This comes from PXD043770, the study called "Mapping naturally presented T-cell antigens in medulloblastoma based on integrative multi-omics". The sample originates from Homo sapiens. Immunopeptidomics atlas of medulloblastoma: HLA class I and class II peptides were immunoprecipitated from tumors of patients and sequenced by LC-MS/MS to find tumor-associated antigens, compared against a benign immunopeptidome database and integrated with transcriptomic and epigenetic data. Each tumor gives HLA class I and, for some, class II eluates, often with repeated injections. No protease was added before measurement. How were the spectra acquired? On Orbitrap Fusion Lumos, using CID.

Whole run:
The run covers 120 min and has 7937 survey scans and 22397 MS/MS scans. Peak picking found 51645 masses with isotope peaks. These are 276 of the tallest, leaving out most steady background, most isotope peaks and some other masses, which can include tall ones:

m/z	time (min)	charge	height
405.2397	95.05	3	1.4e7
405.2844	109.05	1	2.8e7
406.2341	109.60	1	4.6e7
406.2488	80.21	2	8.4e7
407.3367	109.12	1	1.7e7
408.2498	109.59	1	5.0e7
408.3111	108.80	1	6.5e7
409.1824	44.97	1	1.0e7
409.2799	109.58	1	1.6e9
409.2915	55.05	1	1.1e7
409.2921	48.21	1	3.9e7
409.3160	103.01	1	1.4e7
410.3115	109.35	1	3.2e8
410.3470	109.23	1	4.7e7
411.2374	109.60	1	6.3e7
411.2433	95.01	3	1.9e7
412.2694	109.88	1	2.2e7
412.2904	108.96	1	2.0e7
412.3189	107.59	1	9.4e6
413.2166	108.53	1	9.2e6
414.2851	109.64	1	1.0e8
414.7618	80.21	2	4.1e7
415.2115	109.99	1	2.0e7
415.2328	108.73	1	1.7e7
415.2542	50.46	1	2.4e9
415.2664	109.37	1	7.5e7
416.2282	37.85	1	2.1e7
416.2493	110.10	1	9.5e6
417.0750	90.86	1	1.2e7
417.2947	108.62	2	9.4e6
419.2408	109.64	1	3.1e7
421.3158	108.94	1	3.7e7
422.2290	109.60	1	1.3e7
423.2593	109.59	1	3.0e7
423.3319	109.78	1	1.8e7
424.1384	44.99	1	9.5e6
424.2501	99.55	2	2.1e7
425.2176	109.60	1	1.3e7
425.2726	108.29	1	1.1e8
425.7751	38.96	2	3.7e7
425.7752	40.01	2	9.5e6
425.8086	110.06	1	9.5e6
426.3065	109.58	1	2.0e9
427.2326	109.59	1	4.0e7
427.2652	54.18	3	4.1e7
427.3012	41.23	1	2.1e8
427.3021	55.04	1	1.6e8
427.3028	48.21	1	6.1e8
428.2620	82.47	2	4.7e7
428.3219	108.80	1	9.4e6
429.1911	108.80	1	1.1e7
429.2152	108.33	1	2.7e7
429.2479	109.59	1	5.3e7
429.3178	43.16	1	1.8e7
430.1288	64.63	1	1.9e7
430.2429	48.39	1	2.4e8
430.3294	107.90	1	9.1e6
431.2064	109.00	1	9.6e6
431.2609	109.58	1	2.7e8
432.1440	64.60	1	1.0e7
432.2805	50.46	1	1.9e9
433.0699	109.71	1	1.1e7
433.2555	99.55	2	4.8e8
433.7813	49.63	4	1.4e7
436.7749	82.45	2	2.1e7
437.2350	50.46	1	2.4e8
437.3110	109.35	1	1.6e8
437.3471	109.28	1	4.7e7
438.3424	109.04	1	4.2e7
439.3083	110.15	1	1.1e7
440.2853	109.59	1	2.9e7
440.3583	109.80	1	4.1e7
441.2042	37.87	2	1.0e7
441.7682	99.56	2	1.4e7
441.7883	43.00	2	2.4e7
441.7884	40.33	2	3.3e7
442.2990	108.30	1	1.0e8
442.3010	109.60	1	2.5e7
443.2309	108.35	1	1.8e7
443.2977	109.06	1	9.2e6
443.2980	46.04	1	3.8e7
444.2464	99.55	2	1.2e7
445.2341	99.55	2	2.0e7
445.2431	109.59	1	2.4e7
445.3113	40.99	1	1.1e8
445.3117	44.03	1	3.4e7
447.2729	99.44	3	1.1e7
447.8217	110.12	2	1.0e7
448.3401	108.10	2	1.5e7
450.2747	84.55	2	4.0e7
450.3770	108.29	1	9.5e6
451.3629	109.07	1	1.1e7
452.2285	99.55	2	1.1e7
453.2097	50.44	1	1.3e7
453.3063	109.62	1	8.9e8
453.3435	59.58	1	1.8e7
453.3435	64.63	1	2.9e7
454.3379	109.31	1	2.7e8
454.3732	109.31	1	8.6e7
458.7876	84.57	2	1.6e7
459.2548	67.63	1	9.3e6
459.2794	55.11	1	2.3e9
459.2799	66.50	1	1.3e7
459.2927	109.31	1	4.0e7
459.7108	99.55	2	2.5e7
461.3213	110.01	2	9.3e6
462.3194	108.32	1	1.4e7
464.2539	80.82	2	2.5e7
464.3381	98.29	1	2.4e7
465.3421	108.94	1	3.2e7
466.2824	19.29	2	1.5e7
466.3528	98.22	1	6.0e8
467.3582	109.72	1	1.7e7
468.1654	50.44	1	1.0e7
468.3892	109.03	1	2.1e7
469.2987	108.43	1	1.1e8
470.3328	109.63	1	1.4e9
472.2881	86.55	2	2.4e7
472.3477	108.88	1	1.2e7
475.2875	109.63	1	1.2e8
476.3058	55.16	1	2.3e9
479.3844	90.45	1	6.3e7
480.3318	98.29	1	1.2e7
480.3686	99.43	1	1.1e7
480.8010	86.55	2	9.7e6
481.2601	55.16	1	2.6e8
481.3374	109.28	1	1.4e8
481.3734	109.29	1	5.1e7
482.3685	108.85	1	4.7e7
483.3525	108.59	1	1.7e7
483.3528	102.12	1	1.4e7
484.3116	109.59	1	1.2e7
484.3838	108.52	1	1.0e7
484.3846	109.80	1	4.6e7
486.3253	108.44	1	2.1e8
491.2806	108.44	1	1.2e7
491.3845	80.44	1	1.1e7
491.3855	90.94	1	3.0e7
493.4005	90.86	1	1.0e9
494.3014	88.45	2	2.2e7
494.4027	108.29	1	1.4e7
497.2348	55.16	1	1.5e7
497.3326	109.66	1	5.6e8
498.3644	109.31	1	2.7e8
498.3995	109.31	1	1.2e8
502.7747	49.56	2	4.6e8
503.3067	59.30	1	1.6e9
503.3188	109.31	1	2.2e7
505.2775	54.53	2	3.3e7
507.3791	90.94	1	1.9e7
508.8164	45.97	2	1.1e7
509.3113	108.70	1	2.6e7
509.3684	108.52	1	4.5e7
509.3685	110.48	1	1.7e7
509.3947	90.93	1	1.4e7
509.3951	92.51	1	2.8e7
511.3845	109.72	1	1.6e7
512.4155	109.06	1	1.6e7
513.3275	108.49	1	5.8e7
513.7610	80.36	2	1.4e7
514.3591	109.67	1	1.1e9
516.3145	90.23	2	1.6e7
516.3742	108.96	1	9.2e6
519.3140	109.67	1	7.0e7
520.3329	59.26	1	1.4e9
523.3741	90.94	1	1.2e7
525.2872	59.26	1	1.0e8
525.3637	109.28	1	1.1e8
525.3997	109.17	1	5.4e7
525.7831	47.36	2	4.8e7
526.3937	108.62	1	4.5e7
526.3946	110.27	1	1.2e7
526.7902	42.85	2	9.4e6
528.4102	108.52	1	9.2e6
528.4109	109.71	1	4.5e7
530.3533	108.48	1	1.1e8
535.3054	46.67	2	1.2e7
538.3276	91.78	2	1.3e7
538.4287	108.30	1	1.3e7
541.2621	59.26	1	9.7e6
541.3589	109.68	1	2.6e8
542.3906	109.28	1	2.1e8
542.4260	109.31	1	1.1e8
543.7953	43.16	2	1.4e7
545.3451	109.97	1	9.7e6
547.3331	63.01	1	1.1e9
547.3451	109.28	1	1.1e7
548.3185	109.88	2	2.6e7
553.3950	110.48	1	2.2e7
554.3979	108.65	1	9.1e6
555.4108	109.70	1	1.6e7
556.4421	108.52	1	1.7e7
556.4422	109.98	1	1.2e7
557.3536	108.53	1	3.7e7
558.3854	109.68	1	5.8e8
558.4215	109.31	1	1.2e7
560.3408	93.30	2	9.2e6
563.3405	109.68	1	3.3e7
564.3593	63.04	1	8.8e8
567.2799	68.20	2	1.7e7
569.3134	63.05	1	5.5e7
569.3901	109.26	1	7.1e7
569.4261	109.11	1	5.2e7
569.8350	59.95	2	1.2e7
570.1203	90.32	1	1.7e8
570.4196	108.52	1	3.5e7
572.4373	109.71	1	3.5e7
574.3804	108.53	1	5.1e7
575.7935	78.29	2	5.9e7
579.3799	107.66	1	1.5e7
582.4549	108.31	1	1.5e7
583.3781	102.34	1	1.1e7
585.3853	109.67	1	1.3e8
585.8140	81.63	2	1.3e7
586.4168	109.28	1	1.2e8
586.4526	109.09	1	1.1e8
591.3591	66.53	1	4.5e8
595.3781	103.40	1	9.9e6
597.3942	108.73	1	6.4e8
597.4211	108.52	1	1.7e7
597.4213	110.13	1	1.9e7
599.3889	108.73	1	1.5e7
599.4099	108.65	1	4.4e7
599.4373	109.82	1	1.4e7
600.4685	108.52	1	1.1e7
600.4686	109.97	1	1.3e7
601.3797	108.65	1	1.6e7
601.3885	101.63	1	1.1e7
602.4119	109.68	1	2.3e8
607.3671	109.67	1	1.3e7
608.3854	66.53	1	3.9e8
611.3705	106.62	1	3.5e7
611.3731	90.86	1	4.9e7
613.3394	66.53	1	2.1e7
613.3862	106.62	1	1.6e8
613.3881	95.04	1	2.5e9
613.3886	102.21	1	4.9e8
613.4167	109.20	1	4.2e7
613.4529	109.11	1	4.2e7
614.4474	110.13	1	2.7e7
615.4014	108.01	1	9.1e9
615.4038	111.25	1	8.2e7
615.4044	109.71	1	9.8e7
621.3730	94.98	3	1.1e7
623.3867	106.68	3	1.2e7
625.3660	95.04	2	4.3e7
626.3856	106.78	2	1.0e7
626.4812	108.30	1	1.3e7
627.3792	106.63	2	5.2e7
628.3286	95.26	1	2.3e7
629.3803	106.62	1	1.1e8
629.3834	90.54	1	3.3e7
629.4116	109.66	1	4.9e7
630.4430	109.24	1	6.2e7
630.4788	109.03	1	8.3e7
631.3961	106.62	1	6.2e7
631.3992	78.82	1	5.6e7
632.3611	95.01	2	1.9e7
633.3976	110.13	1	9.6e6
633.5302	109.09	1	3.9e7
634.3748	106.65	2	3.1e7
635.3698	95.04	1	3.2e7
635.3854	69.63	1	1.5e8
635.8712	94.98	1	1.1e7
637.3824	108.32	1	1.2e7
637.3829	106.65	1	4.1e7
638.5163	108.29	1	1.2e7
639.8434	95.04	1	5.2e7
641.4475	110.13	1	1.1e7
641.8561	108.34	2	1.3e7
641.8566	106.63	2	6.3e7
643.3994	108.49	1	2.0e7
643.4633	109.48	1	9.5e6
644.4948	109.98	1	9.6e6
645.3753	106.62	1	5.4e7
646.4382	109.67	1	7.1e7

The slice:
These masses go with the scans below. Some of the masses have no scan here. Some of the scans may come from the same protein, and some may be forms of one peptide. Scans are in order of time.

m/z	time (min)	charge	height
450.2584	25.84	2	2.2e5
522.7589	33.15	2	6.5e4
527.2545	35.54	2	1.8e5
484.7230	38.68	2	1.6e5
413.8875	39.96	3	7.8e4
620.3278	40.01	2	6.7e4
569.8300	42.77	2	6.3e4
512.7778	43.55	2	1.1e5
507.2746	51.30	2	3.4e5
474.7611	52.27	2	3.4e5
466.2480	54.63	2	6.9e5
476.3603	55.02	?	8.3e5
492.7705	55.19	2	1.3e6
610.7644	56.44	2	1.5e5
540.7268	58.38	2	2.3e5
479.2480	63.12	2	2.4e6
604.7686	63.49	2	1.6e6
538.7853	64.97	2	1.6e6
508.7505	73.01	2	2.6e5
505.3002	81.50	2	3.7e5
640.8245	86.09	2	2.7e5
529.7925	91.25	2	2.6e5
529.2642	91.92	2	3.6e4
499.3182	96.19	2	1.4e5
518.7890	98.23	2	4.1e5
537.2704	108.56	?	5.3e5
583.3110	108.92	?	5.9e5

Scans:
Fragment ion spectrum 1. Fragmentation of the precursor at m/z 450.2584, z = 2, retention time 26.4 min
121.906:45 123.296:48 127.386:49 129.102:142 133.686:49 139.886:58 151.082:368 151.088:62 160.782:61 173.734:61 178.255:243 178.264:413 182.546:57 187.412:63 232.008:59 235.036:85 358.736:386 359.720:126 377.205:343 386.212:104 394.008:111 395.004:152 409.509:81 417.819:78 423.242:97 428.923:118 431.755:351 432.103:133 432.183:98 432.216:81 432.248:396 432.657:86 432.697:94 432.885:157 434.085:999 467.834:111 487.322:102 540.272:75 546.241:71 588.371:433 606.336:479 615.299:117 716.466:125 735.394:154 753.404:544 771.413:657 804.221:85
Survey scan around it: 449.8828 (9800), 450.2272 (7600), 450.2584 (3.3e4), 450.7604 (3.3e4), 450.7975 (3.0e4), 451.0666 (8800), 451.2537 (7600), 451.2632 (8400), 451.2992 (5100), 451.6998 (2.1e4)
Ranking: not identified

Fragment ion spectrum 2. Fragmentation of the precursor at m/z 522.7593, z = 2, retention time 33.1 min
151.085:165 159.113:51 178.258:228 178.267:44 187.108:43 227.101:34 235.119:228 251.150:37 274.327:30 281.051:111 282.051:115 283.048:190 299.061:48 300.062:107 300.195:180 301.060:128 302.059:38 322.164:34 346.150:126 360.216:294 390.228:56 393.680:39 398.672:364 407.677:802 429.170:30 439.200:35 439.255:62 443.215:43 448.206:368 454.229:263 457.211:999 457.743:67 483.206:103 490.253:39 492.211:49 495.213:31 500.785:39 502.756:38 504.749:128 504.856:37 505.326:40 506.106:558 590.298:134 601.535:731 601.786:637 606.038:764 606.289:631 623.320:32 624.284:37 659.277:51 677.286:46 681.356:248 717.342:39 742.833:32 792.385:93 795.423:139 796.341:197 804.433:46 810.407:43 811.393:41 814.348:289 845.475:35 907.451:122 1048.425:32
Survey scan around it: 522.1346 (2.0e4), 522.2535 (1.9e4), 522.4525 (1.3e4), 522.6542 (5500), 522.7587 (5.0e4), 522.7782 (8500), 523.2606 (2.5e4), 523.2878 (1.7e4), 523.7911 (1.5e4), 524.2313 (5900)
Ranking:
1) HPEPTDHVL, near certain
Assignments: 235.119 [b2] | 346.150 [b3-H2O] | 398.672 [b7-H2O^2] | 407.677 [b7^2] | 448.206 [b8-H2O^2] | 454.229 [y8^2] | 457.211 [b8^2] | 659.277 [b6-H2O] | 677.286 [b6] | 681.356 [y6] | 792.385 [y7-H2O] | 796.341 [b7-H2O] | 814.348 [b7] | 907.451 [y8]

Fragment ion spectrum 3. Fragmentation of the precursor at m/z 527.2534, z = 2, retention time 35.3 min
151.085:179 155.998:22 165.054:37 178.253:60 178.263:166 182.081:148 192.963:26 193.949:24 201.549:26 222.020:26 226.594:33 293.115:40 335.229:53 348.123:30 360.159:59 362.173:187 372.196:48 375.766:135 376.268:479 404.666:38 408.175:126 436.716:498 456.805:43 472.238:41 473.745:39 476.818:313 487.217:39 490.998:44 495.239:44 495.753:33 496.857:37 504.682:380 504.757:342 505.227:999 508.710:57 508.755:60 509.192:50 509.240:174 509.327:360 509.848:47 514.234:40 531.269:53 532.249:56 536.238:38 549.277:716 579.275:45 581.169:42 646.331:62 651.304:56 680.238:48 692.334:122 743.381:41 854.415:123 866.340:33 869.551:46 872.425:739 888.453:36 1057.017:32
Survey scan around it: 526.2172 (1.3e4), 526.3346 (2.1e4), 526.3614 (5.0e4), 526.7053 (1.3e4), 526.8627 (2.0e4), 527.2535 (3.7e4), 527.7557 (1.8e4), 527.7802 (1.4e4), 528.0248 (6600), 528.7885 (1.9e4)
Ranking:
1) VPHTNPPEY, near certain
Assignments: 182.081 [y1] | 293.115 [y2-H2O] | 372.196 [b7^2] | 408.175 [y3] | 436.716 [b8^2] | 487.217 [y4-H2O] | 505.227 [y4] | 531.269 [b5-H2O] | 532.249 [b5-NH3] | 549.277 [b5] | 646.331 [b6] | 743.381 [b7] | 854.415 [b8-H2O] | 872.425 [b8]

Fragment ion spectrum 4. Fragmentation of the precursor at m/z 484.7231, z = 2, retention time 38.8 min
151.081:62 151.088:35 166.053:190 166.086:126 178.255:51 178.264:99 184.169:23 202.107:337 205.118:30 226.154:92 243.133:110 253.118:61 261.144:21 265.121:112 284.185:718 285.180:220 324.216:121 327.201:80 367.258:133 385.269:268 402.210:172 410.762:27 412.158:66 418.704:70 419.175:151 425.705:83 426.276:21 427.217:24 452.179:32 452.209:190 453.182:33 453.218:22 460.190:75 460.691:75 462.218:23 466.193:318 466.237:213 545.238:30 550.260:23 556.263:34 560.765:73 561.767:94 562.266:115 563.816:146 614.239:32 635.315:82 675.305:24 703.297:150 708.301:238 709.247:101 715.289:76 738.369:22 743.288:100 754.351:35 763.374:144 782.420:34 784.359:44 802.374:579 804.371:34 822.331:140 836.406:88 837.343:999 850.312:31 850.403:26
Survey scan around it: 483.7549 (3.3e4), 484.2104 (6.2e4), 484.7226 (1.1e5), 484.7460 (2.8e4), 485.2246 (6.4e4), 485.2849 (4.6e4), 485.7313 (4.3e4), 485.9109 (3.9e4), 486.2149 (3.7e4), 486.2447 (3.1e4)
Ranking:
1) KPGM(ox)DYEL, very likely
Assignments: 226.154 [b2] | 243.133 [y2-H2O] | 261.144 [y2] | 419.175 [b7^2] | 545.238 [b5] | 708.301 [b6] | 709.247 [PGM(ox)DYE internal] | 743.288 [y6] | 822.331 [y7-H2O] | 837.343 [b7]

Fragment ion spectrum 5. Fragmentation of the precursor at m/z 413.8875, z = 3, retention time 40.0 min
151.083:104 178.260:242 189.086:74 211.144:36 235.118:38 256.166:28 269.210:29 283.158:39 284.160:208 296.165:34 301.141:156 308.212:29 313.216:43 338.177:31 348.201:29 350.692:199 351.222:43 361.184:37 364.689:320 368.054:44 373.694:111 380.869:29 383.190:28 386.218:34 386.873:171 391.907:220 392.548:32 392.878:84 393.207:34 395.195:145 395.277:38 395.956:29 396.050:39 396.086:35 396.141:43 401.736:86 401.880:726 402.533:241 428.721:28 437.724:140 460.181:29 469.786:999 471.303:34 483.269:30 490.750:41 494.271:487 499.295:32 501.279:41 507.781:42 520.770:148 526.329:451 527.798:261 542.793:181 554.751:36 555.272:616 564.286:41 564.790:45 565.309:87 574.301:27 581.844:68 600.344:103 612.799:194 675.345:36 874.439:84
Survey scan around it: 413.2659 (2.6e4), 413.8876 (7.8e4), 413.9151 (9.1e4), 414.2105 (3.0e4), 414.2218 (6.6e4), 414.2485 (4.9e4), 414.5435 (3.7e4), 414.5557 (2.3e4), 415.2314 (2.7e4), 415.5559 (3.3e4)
Ranking:
1) HPLPETAVRGY, near certain
Assignments: 235.118 [b2] | 283.158 [y5^2] | 338.177 [b6^2] | 348.201 [b3] | 364.689 [b7-H2O^2] | 373.694 [b7^2] | 437.724 [y8-H2O^2] | 494.271 [y4] | 501.279 [b9^2] | 542.793 [y10-H2O^2] | 565.309 [y5] | 574.301 [b5] | 675.345 [b6] | 874.439 [y8-H2O]

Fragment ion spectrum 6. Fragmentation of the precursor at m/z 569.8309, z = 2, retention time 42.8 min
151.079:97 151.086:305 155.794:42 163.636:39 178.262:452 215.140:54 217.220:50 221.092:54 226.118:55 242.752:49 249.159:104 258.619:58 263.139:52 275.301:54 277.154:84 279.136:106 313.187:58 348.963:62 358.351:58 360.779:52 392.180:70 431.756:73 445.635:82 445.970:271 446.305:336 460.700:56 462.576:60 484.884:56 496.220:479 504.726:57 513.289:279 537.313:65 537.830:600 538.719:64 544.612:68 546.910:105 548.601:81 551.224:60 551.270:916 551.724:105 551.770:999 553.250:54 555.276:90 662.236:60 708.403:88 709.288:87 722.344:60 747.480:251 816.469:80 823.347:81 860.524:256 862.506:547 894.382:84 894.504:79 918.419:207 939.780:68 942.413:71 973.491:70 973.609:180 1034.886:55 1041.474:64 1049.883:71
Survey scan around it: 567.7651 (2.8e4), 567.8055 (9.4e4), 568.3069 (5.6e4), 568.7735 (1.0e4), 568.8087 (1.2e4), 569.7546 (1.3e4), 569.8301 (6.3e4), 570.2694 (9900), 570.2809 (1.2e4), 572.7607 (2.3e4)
Ranking:
1) IYDKKLVLM(ox), near certain
Assignments: 215.140 [y2-CH4SO] | 249.159 [a2] | 277.154 [b2] | 279.136 [y2] | 392.180 [b3] | 431.756 [y7^2] | 513.289 [y8^2] | 537.830 [parent-CH4SO^2] | 747.480 [y6] | 860.524 [b7] | 862.506 [y7] | 973.609 [b8]

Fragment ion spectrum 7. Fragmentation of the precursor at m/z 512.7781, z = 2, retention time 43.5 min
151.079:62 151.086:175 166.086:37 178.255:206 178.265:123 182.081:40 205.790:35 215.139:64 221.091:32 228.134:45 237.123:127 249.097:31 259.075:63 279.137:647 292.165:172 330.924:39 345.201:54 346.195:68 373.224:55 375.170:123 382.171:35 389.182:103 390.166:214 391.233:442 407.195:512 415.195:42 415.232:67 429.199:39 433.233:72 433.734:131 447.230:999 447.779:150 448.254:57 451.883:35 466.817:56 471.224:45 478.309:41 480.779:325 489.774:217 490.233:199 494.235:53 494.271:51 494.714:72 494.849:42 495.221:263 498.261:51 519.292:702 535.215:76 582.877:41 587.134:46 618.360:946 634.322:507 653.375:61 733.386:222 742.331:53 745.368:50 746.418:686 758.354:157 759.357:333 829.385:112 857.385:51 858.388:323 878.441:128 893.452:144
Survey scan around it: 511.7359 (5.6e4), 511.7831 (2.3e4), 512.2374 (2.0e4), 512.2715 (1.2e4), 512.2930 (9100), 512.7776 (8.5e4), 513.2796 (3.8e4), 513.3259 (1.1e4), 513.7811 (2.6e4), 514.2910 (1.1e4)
Ranking:
1) KYVGAVQM(ox)L, near certain
Assignments: 215.139 [y2-CH4SO] | 228.134 [VQ internal] | 279.137 [y2] | 292.165 [b2] | 373.224 [b3-H2O] | 375.170 [VQM(ox) internal] | 389.182 [y3-H2O] | 390.166 [y3-NH3] | 391.233 [b3] | 407.195 [y3] | 447.230 [b8^2] | 448.254 [b4] | 480.779 [parent-CH4SO^2] | 519.292 [b5] | 618.360 [b6] | 634.322 [y6] | 733.386 [y7] | 746.418 [b7] | 893.452 [b8]

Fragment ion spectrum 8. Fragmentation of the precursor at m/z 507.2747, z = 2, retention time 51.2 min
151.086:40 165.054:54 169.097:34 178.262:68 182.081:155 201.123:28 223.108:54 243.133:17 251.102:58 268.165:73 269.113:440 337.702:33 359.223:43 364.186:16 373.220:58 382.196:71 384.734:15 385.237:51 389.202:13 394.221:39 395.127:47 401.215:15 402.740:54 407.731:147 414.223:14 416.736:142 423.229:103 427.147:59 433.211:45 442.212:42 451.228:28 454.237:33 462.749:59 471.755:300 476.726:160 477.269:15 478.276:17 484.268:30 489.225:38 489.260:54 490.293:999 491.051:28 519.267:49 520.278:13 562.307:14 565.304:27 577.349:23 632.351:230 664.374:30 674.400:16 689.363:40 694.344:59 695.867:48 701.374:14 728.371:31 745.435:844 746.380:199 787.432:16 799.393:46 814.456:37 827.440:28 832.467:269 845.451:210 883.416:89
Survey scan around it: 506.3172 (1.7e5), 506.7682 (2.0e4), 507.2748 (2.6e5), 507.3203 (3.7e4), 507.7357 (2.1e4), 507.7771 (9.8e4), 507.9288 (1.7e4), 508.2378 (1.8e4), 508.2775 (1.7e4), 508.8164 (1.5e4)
Ranking:
1) APVGGHILSY, near certain
Assignments: 151.086 [b2-H2O] | 169.097 [b2] | 182.081 [y1] | 201.123 [LS internal] | 251.102 [y2-H2O] | 268.165 [b3] | 269.113 [y2] | 364.186 [y3-H2O] | 373.220 [b8^2] | 382.196 [y3] | 407.731 [b9-H2O^2] | 414.223 [y8-H2O^2] | 416.736 [b9^2] | 423.229 [y8^2] | 462.749 [y9-H2O^2] | 471.755 [y9^2] | 477.269 [y4-H2O] | 519.267 [b6] | 632.351 [b7] | 689.363 [y6] | 728.371 [y7-H2O] | 745.435 [b8] | 746.380 [y7] | 814.456 [b9-H2O] | 827.440 [y8-H2O] | 832.467 [b9] | 845.451 [y8]

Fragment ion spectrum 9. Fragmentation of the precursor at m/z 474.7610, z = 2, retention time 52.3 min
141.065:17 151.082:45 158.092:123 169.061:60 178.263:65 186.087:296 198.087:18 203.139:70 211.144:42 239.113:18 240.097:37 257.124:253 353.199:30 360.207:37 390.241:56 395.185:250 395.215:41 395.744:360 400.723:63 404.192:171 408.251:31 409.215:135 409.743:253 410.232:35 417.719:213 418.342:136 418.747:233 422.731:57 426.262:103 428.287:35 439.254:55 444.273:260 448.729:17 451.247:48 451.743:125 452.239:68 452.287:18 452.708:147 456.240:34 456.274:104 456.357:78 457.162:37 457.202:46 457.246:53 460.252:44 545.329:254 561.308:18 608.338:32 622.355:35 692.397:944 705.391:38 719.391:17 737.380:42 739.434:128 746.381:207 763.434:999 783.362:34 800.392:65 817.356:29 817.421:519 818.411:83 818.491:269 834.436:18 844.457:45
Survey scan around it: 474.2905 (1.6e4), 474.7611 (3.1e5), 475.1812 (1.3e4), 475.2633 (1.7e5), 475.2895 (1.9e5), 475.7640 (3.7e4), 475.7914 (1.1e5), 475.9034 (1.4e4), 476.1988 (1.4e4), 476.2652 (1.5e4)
Ranking:
1) NAAFKDVAL, near certain
Assignments: 158.092 [a2] | 169.061 [b2-NH3] | 186.087 [b2] | 203.139 [y2] | 239.113 [b3-H2O] | 240.097 [b3-NH3] | 257.124 [b3] | 404.192 [b4] | 409.215 [b8^2] | 545.329 [y5] | 692.397 [y6] | 746.381 [b7] | 763.434 [y7] | 800.392 [b8-NH3] | 817.421 [b8]

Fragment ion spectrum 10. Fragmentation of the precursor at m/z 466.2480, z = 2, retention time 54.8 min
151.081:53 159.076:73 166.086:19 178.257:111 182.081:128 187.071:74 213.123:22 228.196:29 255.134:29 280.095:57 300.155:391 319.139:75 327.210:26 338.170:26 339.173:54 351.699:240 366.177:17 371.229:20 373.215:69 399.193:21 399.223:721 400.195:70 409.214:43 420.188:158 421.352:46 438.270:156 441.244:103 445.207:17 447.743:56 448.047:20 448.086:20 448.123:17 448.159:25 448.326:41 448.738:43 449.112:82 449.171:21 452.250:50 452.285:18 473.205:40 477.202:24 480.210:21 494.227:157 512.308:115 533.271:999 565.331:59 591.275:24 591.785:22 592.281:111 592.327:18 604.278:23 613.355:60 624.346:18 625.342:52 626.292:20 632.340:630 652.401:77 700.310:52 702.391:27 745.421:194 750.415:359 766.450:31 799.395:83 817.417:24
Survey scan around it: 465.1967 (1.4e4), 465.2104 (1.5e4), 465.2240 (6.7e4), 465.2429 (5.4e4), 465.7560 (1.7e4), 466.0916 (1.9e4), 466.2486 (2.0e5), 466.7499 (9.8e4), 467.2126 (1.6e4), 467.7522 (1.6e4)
Ranking:
1) DALVITHY, near certain
Assignments: 159.076 [a2] | 182.081 [y1] | 187.071 [b2] | 300.155 [b3] | 319.139 [y2] | 371.229 [a4] | 373.215 [y6^2] | 399.223 [b4] | 420.188 [y3] | 512.308 [b5] | 533.271 [y4] | 613.355 [b6] | 632.340 [y5] | 745.421 [y6] | 750.415 [b7]

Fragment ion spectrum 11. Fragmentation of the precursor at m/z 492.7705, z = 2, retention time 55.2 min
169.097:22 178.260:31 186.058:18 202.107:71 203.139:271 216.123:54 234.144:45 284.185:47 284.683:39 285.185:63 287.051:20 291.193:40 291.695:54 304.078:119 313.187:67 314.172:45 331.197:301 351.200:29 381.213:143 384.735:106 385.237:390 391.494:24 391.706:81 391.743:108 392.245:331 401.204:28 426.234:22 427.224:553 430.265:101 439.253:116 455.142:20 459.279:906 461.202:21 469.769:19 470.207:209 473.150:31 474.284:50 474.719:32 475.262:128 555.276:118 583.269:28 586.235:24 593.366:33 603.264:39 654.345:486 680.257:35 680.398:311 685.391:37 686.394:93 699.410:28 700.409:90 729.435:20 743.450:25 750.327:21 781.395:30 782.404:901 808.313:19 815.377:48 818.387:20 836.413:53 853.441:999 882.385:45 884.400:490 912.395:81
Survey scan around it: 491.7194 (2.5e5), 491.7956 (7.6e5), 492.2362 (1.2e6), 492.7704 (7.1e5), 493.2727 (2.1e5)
Ranking:
1) LPSQEVQAL, near certain
Assignments: 203.139 [y2] | 313.187 [y3-H2O] | 314.172 [y3-NH3] | 331.197 [y3] | 426.234 [b4] | 430.265 [y4] | 555.276 [b5] | 654.345 [b6] | 782.404 [b7] | 836.413 [b8-NH3] | 853.441 [b8]

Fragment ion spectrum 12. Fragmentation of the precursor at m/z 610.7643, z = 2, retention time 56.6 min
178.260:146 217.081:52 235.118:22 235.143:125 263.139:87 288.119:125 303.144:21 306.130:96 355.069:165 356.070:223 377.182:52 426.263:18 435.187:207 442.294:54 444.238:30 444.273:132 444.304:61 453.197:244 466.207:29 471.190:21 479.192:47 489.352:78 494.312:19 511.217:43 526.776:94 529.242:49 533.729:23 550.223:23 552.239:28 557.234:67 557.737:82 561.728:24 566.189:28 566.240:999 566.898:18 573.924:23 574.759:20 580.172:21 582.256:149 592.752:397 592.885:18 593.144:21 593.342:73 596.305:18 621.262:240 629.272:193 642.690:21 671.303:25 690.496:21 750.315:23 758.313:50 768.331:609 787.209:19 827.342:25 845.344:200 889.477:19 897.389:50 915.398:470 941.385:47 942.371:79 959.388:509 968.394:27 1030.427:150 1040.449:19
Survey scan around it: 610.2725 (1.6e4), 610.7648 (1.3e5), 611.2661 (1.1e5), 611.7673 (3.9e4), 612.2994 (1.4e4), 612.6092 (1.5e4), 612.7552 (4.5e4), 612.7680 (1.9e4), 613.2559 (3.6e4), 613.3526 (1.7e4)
Ranking:
1) HPDEAAFFDTA, near certain
Assignments: 217.081 [DT internal] | 235.118 [b2] | 288.119 [y3-H2O] | 306.130 [y3] | 435.187 [y4-H2O] | 453.197 [y4] | 479.192 [b4] | 511.217 [FFDT internal] | 550.223 [b5] | 557.234 [b10-H2O^2] | 557.737 [b10-H2O^2 M+1] | 566.240 [b10^2] | 582.256 [y5-H2O] | 621.262 [b6] | 671.303 [y6] | 750.315 [b7-H2O] | 768.331 [b7] | 897.389 [b8-H2O] | 915.398 [b8] | 968.394 [y9-H2O] | 1030.427 [b9]

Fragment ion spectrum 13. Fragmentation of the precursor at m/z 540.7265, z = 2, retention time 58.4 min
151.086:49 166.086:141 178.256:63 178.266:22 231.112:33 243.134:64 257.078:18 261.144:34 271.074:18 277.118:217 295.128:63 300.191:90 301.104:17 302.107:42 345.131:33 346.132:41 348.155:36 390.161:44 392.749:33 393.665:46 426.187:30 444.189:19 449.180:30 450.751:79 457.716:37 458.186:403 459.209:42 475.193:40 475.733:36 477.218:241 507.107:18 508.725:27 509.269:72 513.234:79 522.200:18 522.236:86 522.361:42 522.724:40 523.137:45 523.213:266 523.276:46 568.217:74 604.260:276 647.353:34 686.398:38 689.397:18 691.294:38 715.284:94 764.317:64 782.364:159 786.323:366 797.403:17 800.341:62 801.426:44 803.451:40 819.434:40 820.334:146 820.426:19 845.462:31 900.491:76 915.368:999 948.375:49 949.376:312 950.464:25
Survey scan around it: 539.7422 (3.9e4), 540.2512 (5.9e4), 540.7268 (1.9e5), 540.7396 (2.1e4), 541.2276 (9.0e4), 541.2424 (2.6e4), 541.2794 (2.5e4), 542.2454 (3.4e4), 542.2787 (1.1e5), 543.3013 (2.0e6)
Ranking:
1) DPHAM(ox)FAEF, near certain
Assignments: 166.086 [y1] | 277.118 [y2-H2O] | 295.128 [y2] | 348.155 [y3-H2O] | 393.665 [b7^2] | 449.180 [b8-H2O^2] | 458.186 [b8^2] | 508.725 [parent-CH4SO^2] | 513.234 [y4] | 568.217 [b5] | 715.284 [b6] | 786.323 [b7] | 915.368 [b8]

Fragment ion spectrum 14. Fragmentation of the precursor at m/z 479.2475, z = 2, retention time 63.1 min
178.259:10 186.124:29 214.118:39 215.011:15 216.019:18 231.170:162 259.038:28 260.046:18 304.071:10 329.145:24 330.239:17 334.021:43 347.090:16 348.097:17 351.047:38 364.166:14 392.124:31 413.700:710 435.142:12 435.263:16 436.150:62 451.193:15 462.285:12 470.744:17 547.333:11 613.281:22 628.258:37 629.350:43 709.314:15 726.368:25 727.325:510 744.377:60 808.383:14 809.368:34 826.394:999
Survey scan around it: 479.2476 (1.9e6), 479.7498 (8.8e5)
Ranking:
1) NVDPDSVVL, near certain
Assignments: 186.124 [a2] | 214.118 [b2] | 231.170 [y2] | 329.145 [b3] | 330.239 [y3] | 628.258 [b6] | 629.350 [y6] | 709.314 [b7-H2O] | 726.368 [y7-H2O] | 727.325 [b7] | 744.377 [y7] | 808.383 [b8-H2O] | 809.368 [b8-NH3] | 826.394 [b8]

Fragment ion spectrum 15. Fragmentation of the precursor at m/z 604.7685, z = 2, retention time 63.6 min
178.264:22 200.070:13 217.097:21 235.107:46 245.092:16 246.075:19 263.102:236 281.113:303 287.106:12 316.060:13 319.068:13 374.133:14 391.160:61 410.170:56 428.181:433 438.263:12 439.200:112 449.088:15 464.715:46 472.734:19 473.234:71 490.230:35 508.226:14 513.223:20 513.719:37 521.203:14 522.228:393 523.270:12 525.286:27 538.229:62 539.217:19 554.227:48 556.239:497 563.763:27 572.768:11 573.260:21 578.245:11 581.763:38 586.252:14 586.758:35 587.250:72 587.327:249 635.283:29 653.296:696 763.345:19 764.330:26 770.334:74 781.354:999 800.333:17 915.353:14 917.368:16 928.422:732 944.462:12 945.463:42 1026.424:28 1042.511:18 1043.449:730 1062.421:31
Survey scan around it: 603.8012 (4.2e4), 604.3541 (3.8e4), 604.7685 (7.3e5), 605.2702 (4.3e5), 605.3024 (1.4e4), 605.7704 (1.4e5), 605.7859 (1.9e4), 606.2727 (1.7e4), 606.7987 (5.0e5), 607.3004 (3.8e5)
Ranking:
1) KYM(ox)DVQFDF, near certain
Assignments: 263.102 [y2-H2O] | 281.113 [y2] | 391.160 [QFD internal] | 410.170 [y3-H2O] | 428.181 [y3] | 439.200 [b3] | 464.715 [b7^2] | 490.230 [b4-CH4SO] | 513.223 [b8-H2O^2] | 513.719 [b8-NH3^2] | 522.228 [b8^2] | 538.229 [y4-H2O] | 539.217 [y4-NH3] | 554.227 [b4] | 556.239 [y4] | 572.768 [parent-CH4SO^2] | 635.283 [b5-H2O] | 653.296 [b5] | 763.345 [b6-H2O] | 764.330 [b6-NH3] | 770.334 [y6] | 781.354 [b6] | 917.368 [y7] | 928.422 [b7] | 1026.424 [b8-NH3] | 1043.449 [b8] | 1062.421 [y8-H2O]

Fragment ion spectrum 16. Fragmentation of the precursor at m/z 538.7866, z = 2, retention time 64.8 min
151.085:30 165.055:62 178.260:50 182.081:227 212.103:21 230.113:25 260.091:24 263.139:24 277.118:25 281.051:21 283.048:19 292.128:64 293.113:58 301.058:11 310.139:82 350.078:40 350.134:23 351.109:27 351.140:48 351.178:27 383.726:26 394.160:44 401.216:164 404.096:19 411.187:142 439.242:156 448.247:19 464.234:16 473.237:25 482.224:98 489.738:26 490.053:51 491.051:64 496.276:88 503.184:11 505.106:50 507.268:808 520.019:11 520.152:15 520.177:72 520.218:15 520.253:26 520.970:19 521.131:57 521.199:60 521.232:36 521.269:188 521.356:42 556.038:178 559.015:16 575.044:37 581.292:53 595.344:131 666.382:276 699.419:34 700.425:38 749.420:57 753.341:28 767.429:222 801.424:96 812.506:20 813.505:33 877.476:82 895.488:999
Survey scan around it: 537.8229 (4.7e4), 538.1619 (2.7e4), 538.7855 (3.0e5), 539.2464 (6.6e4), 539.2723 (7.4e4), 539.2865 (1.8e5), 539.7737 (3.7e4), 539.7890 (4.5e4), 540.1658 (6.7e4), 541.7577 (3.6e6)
Ranking:
1) LPIGDVATQY, near certain
Assignments: 182.081 [y1] | 212.103 [TQ-H2O internal] | 230.113 [TQ internal] | 292.128 [y2-H2O] | 293.113 [y2-NH3] | 310.139 [y2] | 394.160 [y3-NH3] | 411.187 [y3] | 482.224 [y4] | 496.276 [b5] | 581.292 [y5] | 595.344 [b6] | 666.382 [b7] | 749.420 [b8-H2O] | 753.341 [y7] | 767.429 [b8] | 877.476 [b9-H2O] | 895.488 [b9]

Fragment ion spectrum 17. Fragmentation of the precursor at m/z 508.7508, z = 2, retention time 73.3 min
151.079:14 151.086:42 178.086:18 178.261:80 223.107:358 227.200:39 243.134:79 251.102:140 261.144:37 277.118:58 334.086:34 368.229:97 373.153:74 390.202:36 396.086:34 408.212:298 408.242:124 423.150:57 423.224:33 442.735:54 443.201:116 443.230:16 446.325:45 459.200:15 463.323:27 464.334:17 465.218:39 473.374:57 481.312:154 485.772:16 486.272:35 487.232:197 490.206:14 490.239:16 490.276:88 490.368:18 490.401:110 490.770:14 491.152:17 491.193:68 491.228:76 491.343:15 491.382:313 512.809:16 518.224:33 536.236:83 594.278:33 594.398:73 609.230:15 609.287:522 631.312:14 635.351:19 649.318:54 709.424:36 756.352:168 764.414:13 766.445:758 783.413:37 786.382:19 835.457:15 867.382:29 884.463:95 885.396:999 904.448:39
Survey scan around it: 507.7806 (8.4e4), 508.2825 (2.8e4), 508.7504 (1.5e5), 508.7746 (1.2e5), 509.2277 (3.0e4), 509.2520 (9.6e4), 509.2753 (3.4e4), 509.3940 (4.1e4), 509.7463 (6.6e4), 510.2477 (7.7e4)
Ranking:
1) IPPDGEFEL, near certain
Assignments: 243.134 [y2-H2O] | 261.144 [y2] | 390.202 [y3-H2O] | 408.212 [y3] | 423.224 [b4] | 594.278 [y5] | 609.287 [b6] | 756.352 [b7] | 867.382 [b8-H2O] | 885.396 [b8]
Likely co-fragmented peptide: SYGDILHVI [z=2] - 251.102 [b2] | 368.229 [y3] | 423.150 [b4] | 481.312 [y4] | 536.236 [b5] | 594.398 [y5] | 649.318 [b6] | 709.424 [y6] | 766.445 [y7] | 786.382 [b7]

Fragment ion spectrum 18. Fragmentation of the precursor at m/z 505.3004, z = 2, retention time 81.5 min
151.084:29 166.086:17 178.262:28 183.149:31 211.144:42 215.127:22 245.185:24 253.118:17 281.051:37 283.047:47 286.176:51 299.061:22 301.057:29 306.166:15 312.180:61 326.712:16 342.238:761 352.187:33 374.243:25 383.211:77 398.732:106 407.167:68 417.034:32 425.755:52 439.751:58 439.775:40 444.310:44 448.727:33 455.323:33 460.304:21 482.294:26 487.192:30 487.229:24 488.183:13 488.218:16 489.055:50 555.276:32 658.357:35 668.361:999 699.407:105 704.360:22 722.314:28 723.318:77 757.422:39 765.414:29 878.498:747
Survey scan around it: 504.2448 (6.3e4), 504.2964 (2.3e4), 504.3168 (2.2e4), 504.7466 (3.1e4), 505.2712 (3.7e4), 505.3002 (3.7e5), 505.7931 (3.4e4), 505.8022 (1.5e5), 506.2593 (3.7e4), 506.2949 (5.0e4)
Ranking:
1) LPDQTLPIL, near certain
Assignments: 183.149 [a2] | 211.144 [b2] | 245.185 [y2] | 342.238 [y3] | 455.323 [y4] | 555.276 [b5] | 668.361 [b6] | 765.414 [b7] | 878.498 [b8]

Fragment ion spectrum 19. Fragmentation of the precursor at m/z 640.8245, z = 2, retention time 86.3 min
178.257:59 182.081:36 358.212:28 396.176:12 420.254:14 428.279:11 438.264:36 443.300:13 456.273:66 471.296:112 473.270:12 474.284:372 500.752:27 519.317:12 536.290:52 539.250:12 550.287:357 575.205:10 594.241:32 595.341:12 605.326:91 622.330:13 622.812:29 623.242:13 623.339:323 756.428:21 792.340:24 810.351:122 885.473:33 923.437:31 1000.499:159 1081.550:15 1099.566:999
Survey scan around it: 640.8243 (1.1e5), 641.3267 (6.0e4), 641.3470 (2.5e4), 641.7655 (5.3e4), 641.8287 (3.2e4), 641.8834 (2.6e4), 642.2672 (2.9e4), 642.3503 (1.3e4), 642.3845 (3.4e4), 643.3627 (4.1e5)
Ranking:
1) LPFLPSTEDVY, near certain
Assignments: 182.081 [y1] | 358.212 [b3] | 396.176 [y3] | 443.300 [a4] | 471.296 [b4] | 756.428 [b7] | 792.340 [y7-H2O] | 810.351 [y7] | 885.473 [b8] | 923.437 [y8] | 1000.499 [b9] | 1081.550 [b10-H2O] | 1099.566 [b10]

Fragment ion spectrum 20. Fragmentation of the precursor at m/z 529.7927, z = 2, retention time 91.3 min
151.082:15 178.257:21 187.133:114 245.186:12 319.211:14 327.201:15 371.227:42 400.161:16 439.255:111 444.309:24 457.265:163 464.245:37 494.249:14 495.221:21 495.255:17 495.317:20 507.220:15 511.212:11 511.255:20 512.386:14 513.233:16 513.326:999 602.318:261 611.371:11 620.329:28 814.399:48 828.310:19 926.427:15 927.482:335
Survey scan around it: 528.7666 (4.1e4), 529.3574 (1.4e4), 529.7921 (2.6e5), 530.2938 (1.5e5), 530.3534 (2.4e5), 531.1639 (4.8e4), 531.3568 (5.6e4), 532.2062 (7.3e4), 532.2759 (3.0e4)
Ranking:
1) LPDIYPDLL, toss-up
2) IEPVYPDII, toss-up
Different peptides fit this precursor.
Assignments (top candidate): 245.186 [y2] | 439.255 [b4] | 457.265 [y4] | 602.318 [b5] | 620.329 [y5] | 814.399 [b7] | 927.482 [b8]

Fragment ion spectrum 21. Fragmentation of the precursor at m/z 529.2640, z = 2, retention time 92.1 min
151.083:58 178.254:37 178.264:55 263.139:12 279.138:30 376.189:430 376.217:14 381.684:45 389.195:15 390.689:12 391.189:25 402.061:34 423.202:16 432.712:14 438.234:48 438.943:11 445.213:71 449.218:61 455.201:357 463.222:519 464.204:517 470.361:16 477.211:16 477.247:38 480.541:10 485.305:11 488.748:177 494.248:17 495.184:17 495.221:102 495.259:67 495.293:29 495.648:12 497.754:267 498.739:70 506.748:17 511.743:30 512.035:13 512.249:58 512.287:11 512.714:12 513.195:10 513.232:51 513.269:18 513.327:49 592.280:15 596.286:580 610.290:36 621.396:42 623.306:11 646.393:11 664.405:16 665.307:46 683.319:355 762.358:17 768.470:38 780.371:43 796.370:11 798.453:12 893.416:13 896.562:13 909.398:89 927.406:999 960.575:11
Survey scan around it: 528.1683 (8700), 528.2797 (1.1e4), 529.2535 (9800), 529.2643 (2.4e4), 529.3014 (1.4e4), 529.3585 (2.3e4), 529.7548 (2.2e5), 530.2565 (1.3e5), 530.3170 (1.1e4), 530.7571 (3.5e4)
Ranking:
1) FPGFFSPM(ox)L-(amid), very likely
2) PFGFFSPM(ox)L-(amid), long shot
These differ by one swap of neighbours.
Assignments (top candidate): 449.218 [b4] | 596.286 [b5] | 665.307 [b6-H2O] | 683.319 [b6] | 762.358 [b7-H2O] | 780.371 [b7] | 909.398 [b8-H2O] | 927.406 [b8]

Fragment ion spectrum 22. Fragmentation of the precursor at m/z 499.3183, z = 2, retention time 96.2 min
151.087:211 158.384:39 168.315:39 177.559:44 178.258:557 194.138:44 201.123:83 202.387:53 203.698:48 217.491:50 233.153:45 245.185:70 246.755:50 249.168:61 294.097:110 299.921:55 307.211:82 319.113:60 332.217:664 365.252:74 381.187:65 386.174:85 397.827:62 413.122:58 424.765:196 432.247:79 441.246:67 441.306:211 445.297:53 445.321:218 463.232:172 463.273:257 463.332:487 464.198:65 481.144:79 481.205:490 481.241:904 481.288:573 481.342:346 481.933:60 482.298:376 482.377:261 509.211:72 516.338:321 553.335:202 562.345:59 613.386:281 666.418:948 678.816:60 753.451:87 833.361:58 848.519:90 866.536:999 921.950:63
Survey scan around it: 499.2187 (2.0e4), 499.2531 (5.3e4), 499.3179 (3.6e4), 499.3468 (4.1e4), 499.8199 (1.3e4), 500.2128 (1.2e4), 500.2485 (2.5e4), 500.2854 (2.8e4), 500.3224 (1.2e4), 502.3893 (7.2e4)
Ranking:
1) LPSALALSLL, near certain
Assignments: 245.185 [y2] | 332.217 [y3] | 445.297 [y4] | 482.298 [b5] | 516.338 [y5] | 553.335 [b6] | 666.418 [b7] | 753.451 [b8] | 848.519 [b9-H2O] | 866.536 [b9]

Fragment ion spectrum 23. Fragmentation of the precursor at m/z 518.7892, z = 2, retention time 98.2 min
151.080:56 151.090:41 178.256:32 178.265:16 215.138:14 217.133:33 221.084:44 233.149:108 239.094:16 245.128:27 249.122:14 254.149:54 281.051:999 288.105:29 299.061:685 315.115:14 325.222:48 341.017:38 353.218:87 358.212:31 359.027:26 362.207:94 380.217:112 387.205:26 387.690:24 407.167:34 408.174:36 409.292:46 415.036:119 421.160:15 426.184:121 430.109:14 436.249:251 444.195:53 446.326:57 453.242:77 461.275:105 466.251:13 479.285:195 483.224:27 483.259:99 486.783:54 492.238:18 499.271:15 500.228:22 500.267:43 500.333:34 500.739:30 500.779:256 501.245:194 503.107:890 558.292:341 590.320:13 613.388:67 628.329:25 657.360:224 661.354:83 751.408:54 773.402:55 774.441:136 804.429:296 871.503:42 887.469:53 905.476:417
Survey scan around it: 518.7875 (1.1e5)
Ranking:
1) FPIAEVFTL, near certain
Assignments: 215.138 [y2-H2O] | 217.133 [a2] | 233.149 [y2] | 245.128 [b2] | 358.212 [b3] | 362.207 [y3-H2O] | 380.217 [y3] | 461.275 [y4-H2O] | 479.285 [y4] | 558.292 [b5] | 590.320 [y5-H2O] | 657.360 [b6] | 661.354 [y6-H2O] | 774.441 [y7-H2O] | 804.429 [b7] | 887.469 [b8-H2O] | 905.476 [b8]

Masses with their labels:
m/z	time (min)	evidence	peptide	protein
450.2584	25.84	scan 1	unassigned	-
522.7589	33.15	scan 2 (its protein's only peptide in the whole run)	HPEPTDHVL	TEP1 (rests on one peptide)
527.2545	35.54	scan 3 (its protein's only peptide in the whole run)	VPHTNPPEY	MAGEF1 (rests on one peptide)
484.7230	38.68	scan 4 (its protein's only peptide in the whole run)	KPGM(ox)DYEL	IRF2BPL (rests on one peptide)
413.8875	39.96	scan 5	HPLPETAVRGY	XAB2
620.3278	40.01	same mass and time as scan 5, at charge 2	HPLPETAVRGY	XAB2
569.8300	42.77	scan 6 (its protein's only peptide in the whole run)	IYDKKLVLM(ox)	SCARA3 (rests on one peptide)
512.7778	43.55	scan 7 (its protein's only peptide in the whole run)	KYVGAVQM(ox)L	SNX29 (rests on one peptide)
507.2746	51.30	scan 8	APVGGHILSY	MYO1C
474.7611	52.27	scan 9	NAAFKDVAL	TOR1AIP1 (or a close relative)
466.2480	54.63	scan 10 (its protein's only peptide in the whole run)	DALVITHY	ZPR1 (rests on one peptide)
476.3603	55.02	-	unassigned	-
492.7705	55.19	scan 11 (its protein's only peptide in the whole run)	LPSQEVQAL	CCS (rests on one peptide)
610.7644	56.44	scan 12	HPDEAAFFDTA	FGA
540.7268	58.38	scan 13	DPHAM(ox)FAEF	DNAJB1
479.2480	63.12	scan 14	NVDPDSVVL	GADD45B
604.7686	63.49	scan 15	KYM(ox)DVQFDF	MYO1C
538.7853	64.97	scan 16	LPIGDVATQY	CCT7
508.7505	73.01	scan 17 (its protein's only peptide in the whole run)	IPPDGEFEL	AP2M1 (or a close relative) (rests on one peptide)
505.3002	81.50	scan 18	LPDQTLPIL	PUM1
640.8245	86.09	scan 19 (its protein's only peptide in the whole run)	LPFLPSTEDVY	HLA-DRA (rests on one peptide)
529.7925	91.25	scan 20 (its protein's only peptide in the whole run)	LPDIYPDLL (uncertain)	C15orf39, if the peptide is right (rests on one peptide)
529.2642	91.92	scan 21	FPGFFSPM(ox)L-(amid)	FGA
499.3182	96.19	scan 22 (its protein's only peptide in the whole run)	LPSALALSLL	NPTN (rests on one peptide)
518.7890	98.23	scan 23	FPIAEVFTL	HLA-DMA
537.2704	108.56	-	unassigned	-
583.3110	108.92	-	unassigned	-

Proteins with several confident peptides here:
- Scans 8 and 15: 2 peptides of Unconventional myosin-Ic (MYO1C, O00159). These scans cover residues 200-208 and 211-220 of its 1063 residues.
- Scans 12 and 21: 2 peptides of Fibrinogen alpha chain (FGA, P02671). These scans cover residues 513-523 and 529-537 of its 866 residues.